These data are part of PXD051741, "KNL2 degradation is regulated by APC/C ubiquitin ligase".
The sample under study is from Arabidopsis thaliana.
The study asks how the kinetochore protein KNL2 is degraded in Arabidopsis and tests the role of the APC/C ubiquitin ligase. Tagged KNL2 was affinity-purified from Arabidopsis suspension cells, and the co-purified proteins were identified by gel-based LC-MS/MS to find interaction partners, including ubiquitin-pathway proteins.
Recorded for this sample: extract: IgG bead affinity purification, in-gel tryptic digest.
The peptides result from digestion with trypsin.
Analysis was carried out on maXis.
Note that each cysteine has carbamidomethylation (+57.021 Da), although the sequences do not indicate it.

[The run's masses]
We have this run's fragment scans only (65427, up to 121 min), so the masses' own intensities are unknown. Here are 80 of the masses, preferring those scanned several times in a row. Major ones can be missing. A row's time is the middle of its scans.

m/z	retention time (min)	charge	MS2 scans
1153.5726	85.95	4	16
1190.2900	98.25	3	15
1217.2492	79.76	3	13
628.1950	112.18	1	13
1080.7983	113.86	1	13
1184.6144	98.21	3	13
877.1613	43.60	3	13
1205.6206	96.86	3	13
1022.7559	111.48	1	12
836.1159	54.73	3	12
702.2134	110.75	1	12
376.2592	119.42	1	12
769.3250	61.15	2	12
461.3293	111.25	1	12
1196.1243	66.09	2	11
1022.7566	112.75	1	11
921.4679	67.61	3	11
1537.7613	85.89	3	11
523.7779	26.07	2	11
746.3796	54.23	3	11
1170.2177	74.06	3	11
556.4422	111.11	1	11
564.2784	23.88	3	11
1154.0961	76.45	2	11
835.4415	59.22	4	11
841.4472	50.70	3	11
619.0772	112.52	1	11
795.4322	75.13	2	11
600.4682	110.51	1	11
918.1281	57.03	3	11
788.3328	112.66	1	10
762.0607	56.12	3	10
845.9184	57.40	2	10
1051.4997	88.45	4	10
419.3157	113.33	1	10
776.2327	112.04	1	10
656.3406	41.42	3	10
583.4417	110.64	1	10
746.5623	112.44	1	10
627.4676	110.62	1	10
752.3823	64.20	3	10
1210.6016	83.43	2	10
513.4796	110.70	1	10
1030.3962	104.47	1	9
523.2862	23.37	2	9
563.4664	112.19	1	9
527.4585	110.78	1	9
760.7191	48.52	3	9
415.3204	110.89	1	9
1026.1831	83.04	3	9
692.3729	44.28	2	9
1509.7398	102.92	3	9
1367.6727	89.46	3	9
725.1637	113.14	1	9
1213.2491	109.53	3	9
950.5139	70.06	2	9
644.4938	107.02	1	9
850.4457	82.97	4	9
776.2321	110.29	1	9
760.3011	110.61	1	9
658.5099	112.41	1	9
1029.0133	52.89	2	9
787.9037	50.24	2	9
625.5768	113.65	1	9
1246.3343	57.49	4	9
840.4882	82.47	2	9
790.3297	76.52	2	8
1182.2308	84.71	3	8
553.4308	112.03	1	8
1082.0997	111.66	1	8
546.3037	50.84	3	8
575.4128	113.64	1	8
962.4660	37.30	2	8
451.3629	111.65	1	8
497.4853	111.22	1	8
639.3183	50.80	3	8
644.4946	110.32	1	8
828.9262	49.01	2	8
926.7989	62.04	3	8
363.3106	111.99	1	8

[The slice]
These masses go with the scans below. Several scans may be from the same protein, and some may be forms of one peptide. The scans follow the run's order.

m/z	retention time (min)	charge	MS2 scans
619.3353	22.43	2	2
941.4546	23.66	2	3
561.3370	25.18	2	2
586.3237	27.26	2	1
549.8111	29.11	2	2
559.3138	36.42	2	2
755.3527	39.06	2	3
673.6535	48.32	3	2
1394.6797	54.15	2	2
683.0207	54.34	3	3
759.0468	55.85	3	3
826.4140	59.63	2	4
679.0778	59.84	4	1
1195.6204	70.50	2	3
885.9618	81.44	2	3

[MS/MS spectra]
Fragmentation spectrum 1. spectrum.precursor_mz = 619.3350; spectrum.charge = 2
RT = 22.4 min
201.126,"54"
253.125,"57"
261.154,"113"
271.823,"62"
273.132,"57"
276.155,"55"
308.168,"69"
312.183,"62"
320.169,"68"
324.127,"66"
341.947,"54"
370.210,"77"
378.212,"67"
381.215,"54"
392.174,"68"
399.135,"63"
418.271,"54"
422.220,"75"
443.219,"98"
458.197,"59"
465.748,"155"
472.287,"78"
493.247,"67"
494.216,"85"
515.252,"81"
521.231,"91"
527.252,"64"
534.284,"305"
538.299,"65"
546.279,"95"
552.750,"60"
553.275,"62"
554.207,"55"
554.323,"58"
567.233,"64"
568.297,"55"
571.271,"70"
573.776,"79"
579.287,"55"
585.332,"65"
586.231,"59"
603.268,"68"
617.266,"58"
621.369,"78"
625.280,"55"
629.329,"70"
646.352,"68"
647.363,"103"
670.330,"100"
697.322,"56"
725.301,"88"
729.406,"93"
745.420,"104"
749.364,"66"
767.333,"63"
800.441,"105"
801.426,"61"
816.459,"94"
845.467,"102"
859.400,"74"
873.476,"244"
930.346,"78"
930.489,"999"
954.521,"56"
Peak labels: 646.352 -> y6 | 745.420 -> y7 +V | 816.459 -> y8 +A | 873.476 -> y9 +G | 930.489 -> y10 +G | 465.748 -> y10²⁺ | 534.284 -> y11²⁺ +H | 308.168 -> b3 +GLH | 422.220 -> b5 +GG | 493.247 -> b6 +A | 629.329 -> y6-NH3 | 845.467 -> b10-H2O
Matches:
1) GLHGGAVASIAER: 99%

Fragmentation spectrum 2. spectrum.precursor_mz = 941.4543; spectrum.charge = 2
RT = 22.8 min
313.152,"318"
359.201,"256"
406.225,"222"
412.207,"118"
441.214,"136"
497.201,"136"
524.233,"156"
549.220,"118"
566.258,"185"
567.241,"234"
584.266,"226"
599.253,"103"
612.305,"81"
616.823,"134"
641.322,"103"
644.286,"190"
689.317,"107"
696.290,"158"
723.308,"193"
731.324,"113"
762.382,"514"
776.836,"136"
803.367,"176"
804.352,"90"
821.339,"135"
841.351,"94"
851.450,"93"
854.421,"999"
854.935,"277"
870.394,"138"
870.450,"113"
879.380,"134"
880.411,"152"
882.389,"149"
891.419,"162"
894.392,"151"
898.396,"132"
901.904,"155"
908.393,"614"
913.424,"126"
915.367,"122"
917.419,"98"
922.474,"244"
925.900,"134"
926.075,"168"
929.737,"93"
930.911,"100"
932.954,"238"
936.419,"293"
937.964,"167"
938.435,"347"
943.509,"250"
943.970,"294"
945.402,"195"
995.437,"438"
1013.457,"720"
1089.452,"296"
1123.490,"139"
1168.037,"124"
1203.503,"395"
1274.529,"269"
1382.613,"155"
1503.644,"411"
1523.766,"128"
Peak labels: 406.225 -> y4 | 851.450 -> y9 | 922.474 -> y10 +A | 1523.766 -> y17 | 762.382 -> y17²⁺ | 854.421 -> y19²⁺ +PS | 644.286 -> b7 | 731.324 -> b8 +S | 1013.457 -> b12-H2O | 932.954 -> p-NH3²⁺
Matches:
1) SSPSPSTSSAAASSTAVASTK: 90%

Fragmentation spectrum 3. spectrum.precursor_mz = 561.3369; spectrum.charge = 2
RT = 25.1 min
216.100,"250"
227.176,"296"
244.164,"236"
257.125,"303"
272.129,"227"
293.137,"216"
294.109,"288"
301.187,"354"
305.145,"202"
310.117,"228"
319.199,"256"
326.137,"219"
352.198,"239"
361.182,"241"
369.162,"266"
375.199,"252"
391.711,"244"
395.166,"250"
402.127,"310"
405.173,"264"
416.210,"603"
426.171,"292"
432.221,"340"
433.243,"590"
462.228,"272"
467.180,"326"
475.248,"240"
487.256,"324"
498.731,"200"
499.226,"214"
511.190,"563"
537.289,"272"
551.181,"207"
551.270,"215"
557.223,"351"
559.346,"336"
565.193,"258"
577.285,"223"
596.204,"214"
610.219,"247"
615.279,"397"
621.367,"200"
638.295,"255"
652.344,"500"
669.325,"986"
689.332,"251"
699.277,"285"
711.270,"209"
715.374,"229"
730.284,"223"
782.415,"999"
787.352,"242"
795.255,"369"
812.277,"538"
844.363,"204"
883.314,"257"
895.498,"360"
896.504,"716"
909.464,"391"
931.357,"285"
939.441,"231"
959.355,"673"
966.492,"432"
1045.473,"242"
Peak labels: 244.164 -> y2 +PK | 301.187 -> y3 +G | 475.248 -> y5 +SS | 669.325 -> y7 +GH | 782.415 -> y8 +L | 391.711 -> y8²⁺ | 895.498 -> y9 +L | 227.176 -> b2 +II
Matches:
1) IILLGHSSGPK: 99%

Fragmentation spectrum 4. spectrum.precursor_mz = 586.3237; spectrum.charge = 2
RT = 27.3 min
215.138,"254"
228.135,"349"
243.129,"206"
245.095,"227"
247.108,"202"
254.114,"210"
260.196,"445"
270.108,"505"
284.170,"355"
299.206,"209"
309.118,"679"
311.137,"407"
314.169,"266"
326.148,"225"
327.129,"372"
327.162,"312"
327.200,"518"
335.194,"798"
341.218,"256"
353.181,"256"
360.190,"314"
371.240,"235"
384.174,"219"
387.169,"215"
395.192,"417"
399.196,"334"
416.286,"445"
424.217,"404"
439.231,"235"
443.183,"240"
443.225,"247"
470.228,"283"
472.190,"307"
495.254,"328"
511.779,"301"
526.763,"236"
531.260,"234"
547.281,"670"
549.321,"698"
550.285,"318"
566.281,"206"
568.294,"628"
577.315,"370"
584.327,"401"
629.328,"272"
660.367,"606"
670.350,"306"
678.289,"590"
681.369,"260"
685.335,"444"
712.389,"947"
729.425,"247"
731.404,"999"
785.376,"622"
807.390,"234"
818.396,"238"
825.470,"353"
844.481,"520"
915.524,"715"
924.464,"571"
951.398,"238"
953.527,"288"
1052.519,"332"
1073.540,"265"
Peak labels: 547.281 -> y5 | 660.367 -> y6 +I | 731.404 -> y7 +A | 844.481 -> y8 +L | 915.524 -> y9 +A | 712.389 -> b7 | 443.225 -> y4-NH3 | 311.137 -> b3-NH3 | 424.217 -> b4-NH3 | 495.254 -> b5-NH3 | 577.315 -> p-H2O²⁺
Matches:
1) QQALAISPTSR: 99%

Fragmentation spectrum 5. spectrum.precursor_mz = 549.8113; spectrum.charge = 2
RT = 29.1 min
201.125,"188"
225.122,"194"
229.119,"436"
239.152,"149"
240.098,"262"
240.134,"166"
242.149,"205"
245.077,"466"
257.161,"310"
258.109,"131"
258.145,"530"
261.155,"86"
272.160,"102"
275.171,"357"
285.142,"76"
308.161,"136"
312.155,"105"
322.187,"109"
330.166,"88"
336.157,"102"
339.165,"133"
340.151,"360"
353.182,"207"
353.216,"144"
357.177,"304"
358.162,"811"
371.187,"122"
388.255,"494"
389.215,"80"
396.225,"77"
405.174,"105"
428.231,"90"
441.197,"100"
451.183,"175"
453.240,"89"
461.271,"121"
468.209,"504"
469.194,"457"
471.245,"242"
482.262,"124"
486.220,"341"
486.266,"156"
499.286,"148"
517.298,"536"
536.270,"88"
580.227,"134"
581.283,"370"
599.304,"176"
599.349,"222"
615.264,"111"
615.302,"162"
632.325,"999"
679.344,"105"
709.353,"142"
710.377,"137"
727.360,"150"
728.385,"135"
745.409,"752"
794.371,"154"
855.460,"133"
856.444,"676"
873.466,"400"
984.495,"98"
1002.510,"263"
Peak labels: 275.171 -> y2 +QK | 389.215 -> y3 +N | 599.349 -> y5 +PL | 728.385 -> y6 +E | 272.160 -> b3 +SAL | 257.161 -> y2-H2O | 258.145 -> y2-NH3 | 710.377 -> y6-H2O | 353.216 -> b4-H2O | 482.262 -> b5-H2O
Matches:
1) SALVEPLNQK: 80%

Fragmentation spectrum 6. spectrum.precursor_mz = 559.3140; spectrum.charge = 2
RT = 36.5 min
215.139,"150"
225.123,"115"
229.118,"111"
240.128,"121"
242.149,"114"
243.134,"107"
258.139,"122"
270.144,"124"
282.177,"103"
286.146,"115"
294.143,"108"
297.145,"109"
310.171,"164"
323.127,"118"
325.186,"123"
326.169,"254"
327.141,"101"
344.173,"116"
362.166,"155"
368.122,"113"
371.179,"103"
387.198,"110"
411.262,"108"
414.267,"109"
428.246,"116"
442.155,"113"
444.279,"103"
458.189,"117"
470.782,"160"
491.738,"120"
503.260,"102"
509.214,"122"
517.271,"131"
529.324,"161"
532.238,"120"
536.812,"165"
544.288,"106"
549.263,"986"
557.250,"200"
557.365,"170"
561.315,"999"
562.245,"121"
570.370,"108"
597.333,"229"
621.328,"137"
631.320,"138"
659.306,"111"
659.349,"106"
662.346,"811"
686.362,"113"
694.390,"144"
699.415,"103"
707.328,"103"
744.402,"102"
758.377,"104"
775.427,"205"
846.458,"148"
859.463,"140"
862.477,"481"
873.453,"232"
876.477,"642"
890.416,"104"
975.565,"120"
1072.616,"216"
Peak labels: 549.263 -> y5 | 662.346 -> y6 +L | 775.427 -> y7 +L | 876.477 -> y8 +T | 242.149 -> b2 +QL | 387.198 -> y3-H2O | 532.238 -> y5-NH3 | 225.123 -> b2-NH3 | 325.186 -> b3-H2O | 326.169 -> b3-NH3
Matches:
1) QLTLLGSETR: 90%

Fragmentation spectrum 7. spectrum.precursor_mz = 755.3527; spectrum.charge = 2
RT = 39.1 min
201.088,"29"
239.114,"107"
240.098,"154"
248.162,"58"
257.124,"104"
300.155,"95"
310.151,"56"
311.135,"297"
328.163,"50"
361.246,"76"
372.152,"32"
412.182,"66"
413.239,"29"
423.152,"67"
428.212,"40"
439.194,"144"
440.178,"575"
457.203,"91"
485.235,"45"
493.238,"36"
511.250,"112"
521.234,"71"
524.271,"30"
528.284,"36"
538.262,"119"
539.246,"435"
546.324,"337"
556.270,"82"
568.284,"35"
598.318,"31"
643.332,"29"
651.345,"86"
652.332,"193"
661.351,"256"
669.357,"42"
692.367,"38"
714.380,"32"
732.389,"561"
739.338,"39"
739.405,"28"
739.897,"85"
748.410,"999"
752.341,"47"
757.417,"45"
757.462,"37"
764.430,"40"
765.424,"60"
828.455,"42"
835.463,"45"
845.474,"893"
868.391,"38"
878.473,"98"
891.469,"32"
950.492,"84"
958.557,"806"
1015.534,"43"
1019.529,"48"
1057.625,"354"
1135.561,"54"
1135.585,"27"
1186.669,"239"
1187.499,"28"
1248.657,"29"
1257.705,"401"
Peak labels: 692.367 -> y5 | 878.473 -> y7 +SV | 1015.534 -> y8 +H | 457.203 -> b8-H2O²⁺ | 521.234 -> b9-H2O²⁺
Matches:
1) DSEYHSVIQEFR: 90%

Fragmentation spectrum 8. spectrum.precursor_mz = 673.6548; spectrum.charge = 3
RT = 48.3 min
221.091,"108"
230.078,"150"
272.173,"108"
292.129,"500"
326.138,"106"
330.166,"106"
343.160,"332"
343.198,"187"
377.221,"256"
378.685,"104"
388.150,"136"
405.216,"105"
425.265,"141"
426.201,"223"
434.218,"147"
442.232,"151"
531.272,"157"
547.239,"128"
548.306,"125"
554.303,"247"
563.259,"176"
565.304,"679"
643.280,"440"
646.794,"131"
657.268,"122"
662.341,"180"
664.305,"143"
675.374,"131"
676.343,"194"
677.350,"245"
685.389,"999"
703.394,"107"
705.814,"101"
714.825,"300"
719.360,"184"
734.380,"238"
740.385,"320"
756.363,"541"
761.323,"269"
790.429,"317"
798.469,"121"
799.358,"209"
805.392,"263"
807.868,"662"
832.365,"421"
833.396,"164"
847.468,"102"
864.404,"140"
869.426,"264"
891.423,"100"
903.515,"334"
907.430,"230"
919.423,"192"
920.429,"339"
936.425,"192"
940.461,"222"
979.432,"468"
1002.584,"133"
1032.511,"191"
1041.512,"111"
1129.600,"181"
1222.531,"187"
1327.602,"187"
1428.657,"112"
Peak labels: 425.265 -> y3 +HLR | 554.303 -> y4 +E | 740.385 -> y5 +W | 869.426 -> y6 +E | 940.461 -> y7 +A | 1041.512 -> y8 +T | 1327.602 -> y11 +GDN | 664.305 -> y11²⁺ | 1428.657 -> y12 +T | 714.825 -> y12²⁺ | 807.868 -> y13²⁺ +W | 221.091 -> b2 +YG | 292.129 -> b3 +A | 405.216 -> b4 +I | 705.814 -> y12-H2O²⁺ | 799.358 -> y13-NH3²⁺ | 891.423 -> y15-NH3²⁺ | 919.423 -> y16-H2O²⁺ | 377.221 -> a4
Matches:
1) YGAIWTGDNTAEWEHLR: 90%

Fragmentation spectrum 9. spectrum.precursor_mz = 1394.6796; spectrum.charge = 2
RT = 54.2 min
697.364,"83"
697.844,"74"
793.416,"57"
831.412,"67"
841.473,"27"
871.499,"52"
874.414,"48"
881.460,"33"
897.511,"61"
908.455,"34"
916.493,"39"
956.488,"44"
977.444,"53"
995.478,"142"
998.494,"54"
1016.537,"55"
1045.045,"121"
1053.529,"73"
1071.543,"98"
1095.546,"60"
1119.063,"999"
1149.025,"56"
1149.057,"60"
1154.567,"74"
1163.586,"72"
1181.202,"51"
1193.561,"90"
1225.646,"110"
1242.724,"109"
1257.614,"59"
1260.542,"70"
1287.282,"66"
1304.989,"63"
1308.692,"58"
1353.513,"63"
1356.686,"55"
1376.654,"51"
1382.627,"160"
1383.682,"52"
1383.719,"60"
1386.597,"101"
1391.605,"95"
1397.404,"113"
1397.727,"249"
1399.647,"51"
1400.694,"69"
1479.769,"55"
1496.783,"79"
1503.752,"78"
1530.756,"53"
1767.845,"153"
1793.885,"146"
Peak labels: 793.416 -> y7 | 908.455 -> y8 +D | 995.478 -> y9 +S | 1257.614 -> y11 +YV | 1356.686 -> y12 +V | 874.414 -> b9 | 1793.885 -> b18
Matches:
1) VATETISGDTSPSSVVYVSDGYEAVVR: 60%

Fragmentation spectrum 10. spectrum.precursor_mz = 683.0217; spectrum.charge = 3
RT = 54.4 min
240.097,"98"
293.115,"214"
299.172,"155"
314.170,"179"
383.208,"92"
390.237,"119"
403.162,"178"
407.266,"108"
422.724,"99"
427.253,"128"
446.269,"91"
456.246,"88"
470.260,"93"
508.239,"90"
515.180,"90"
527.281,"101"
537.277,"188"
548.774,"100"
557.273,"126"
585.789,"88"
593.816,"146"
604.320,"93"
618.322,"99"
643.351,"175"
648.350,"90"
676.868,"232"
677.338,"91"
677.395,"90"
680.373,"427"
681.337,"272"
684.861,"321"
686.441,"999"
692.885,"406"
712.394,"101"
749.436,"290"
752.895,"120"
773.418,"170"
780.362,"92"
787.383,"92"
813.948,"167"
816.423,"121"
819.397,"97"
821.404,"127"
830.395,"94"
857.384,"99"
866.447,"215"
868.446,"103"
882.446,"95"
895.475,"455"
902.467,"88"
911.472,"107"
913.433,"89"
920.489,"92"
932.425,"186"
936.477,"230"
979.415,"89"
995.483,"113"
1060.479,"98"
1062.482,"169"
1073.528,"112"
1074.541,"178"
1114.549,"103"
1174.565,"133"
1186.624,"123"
Peak labels: 773.418 -> y7 | 936.477 -> y8 +Y | 1073.528 -> y9 +H | 537.277 -> y9²⁺ | 1186.624 -> y10 +L | 593.816 -> y10²⁺ | 643.351 -> y11²⁺ +V | 692.885 -> y12²⁺ +V | 749.436 -> y13²⁺ +I | 813.948 -> y14²⁺ +E | 895.475 -> y15²⁺ +Y | 240.097 -> b2-H2O | 403.162 -> b3-H2O | 677.338 -> p-NH3³⁺
Matches:
1) EQYEIVVLHYIQQGEAK: 99%

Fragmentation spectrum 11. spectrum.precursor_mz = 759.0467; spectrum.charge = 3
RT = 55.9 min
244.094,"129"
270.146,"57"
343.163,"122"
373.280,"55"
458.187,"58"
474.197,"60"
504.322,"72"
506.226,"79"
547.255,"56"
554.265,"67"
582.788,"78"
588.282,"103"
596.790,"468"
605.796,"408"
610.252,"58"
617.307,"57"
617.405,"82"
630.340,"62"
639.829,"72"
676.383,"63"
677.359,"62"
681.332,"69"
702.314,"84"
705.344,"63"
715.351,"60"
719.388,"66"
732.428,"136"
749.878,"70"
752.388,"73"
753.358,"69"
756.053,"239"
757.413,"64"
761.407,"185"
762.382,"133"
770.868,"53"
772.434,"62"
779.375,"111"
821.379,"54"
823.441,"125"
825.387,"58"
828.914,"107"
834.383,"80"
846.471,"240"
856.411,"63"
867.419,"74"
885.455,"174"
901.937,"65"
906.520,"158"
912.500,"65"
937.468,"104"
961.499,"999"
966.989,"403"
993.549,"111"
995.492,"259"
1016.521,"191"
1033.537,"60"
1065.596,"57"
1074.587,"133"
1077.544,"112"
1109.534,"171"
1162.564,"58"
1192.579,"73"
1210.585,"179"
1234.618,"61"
Peak labels: 823.441 -> y6 | 715.351 -> y12²⁺ | 779.375 -> y13²⁺ +Q | 828.914 -> y14²⁺ +V | 885.455 -> y15²⁺ +L | 966.989 -> y16²⁺ +Y | 1016.521 -> y17²⁺ +V | 244.094 -> b2 +DQ | 343.163 -> b3 +V | 506.226 -> b4 +Y | 770.868 -> y13-NH3²⁺ | 753.358 -> p-NH3³⁺
Matches:
1) DQVYLVQAESAFTDKEYLR: 90%

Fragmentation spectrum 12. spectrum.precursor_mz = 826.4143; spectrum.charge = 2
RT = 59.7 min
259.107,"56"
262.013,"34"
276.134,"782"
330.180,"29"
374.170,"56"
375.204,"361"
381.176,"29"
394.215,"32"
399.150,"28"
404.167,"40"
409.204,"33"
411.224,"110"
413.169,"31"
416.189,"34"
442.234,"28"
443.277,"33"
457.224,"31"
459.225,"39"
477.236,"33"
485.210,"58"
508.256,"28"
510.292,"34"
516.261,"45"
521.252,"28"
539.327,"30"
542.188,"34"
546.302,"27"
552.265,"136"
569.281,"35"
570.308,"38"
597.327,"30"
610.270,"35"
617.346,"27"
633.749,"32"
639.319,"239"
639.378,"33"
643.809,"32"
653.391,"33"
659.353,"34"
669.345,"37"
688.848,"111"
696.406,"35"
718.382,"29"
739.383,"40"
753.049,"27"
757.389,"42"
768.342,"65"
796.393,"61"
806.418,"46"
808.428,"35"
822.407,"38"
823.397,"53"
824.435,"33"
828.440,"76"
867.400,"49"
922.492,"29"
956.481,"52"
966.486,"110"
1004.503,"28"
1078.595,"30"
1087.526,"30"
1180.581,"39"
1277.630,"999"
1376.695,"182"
Peak labels: 552.265 -> y4 | 768.342 -> y6 +SE | 867.400 -> y7 +V | 966.486 -> y8 +V | 1180.581 -> y10 +DV | 1277.630 -> y11 +P | 639.319 -> y11²⁺ | 688.848 -> y12²⁺ +V | 276.134 -> b2 +FQ | 375.204 -> b3 +V | 1376.695 -> b12 | 259.107 -> b2-NH3 | 569.281 -> b5-H2O | 411.224 -> internal-VPDV | 510.292 -> internal-PDVVV | 597.327 -> internal-PDVVVS
Matches:
1) FQVPDVVVSEFEEK: 99%

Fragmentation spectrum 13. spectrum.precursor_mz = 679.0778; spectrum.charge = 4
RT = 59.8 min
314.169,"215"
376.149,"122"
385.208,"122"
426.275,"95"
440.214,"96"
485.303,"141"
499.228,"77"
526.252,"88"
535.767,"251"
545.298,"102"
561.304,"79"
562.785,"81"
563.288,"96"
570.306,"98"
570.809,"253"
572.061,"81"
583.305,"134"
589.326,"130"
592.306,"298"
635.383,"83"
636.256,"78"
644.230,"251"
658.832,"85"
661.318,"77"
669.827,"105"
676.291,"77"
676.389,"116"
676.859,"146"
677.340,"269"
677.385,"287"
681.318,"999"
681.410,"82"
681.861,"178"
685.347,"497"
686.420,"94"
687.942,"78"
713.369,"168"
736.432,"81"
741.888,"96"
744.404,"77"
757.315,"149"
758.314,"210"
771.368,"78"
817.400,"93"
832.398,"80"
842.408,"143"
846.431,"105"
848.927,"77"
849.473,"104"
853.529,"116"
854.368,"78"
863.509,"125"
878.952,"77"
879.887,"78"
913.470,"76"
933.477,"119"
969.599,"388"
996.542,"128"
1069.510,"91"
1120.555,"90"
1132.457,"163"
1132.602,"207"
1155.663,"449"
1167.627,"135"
Peak labels: 713.369 -> y6 | 842.408 -> y7 +E | 535.767 -> y9²⁺ +DI | 592.306 -> y10²⁺ +L | 685.347 -> y11²⁺ +W | 741.888 -> y12²⁺ +L | 644.230 -> b5 | 757.315 -> b6 +I | 854.368 -> b7 +P | 1132.457 -> b9 +YD | 583.305 -> y10-H2O²⁺ | 376.149 -> internal-PYD
Matches:
1) FDEHDIPYDVLWLDIEHTDGKR: 99%

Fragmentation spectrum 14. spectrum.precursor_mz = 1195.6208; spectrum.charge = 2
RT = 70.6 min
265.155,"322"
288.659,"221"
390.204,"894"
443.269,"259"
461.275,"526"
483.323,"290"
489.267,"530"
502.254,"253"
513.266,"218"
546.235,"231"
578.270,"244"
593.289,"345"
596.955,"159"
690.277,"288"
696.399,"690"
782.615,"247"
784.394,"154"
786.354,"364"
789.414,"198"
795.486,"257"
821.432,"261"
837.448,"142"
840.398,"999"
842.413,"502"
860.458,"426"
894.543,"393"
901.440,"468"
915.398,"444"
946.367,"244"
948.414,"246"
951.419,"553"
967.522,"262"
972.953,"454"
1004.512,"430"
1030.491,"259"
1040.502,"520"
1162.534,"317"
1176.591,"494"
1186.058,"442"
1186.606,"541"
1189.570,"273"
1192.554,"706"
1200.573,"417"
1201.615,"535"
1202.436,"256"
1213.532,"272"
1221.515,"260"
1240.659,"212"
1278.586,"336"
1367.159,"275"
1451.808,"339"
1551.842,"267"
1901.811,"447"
Peak labels: none
Matches: no peptide assigned

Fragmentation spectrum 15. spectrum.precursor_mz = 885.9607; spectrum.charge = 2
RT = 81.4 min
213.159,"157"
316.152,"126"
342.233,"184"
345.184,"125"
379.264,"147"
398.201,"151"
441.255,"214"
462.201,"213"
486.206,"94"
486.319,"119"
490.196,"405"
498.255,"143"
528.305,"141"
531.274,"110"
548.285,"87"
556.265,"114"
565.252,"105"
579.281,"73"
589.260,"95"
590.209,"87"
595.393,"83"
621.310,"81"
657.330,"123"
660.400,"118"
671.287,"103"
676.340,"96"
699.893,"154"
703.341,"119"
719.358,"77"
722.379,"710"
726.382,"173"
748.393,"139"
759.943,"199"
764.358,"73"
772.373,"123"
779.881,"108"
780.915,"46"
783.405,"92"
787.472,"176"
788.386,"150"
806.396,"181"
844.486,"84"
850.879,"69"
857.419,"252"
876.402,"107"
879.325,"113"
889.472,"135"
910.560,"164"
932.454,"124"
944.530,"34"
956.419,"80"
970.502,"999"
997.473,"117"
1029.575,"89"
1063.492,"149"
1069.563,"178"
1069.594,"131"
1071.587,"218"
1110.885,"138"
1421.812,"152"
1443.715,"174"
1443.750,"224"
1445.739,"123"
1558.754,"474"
Peak labels: 441.255 -> y3 +FFK | 726.382 -> y6 +VAD | 857.419 -> y7 +M | 970.502 -> y8 +L | 1069.563 -> y9 +V | 1443.750 -> y12 +PNY | 722.379 -> y12²⁺ | 1558.754 -> y13 +D | 779.881 -> y13²⁺ | 213.159 -> b2 +VI | 783.405 -> b7-H2O
Matches:
1) VIDPNYVLMVADFFK: 99%

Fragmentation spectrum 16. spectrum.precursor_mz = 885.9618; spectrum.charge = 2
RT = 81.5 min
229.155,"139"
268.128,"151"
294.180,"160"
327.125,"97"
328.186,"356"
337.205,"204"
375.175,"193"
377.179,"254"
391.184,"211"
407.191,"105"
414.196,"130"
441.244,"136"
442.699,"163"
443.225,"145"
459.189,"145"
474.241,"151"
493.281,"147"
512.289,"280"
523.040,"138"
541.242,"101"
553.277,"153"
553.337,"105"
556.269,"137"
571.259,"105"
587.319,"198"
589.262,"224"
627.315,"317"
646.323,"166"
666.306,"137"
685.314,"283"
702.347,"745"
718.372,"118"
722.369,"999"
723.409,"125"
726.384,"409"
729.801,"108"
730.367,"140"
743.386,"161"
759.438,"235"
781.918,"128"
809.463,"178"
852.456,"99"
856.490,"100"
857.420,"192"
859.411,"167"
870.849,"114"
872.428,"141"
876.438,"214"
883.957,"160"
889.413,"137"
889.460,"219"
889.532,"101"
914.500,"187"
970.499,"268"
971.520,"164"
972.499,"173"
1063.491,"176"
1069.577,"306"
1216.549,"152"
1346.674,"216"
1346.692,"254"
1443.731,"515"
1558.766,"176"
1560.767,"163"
Same precursor as scan 15 and at about the same time. Recurring here: scan 15's y3, y6, y7, y8, y9, y12, y12²⁺ and y13.
Peak labels: 294.180 -> y2 +FK | 441.244 -> y3 +F | 556.269 -> y4 +D | 627.315 -> y5 +A | 726.384 -> y6 +V | 857.420 -> y7 +M | 970.499 -> y8 +L | 1069.577 -> y9 +V | 1346.674 -> y11 +NY | 1443.731 -> y12 +P | 722.369 -> y12²⁺ | 1558.766 -> y13 +D | 328.186 -> b3 +VID | 702.347 -> b6 +PNY | 914.500 -> b8 +VL | 685.314 -> b6-NH3 | 377.179 -> internal-NYV | 587.319 -> internal-PNYVL
Matches:
1) VIDPNYVLMVADFFK: 99%

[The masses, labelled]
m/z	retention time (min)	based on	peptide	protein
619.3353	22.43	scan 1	GLHGGAVASIAER	hypothetical protein (A0A7G2EWN0)
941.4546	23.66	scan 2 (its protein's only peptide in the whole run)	SSPSPSTSSAAASSTAVASTK	KIN7C (rests on one peptide)
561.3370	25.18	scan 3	IILLGHSSGPK	PSL5
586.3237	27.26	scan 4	QQALAISPTSR	XI-K
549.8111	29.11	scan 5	SALVEPLNQK (uncertain)	PSL5, if the peptide is right
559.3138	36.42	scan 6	QLTLLGSETR	VPS18
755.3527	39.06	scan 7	DSEYHSVIQEFR	VPS18
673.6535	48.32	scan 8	YGAIWTGDNTAEWEHLR	PSL5
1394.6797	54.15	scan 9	VATETISGDTSPSSVVYVSDGYEAVVR (uncertain)	PSL5, if the peptide is right
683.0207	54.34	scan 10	EQYEIVVLHYIQQGEAK	VPS18
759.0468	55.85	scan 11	DQVYLVQAESAFTDKEYLR	VPS18
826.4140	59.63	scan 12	FQVPDVVVSEFEEK	PSL5
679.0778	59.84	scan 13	FDEHDIPYDVLWLDIEHTDGKR	PSL5
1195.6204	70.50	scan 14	no label	-
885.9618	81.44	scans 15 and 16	VIDPNYVLMVADFFK	hypothetical protein (A0A7G2EWN0)

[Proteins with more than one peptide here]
- Scans 1, 15 and 16: 2 peptides of hypothetical protein (AT9943_LOCUS14189, A0A7G2EWN0). These scans cover residues 32-46 and 97-109 of its 309 residues.
- Scans 3, 8, 12 and 13: 4 peptides of Probable glucan 1,3-alpha-glucosidase (PSL5, Q9FN05). These scans cover residues 109-122, 386-407, 581-597 and 861-871 of its 921 residues. Scans 5 and 9 may belong here too.
- Scans 6, 7, 10 and 11: 4 peptides of Vacuolar sorting protein 18 (VPS18, F4IDS7). These scans cover residues 391-409, 488-499, 535-551 and 901-910 of its 988 residues.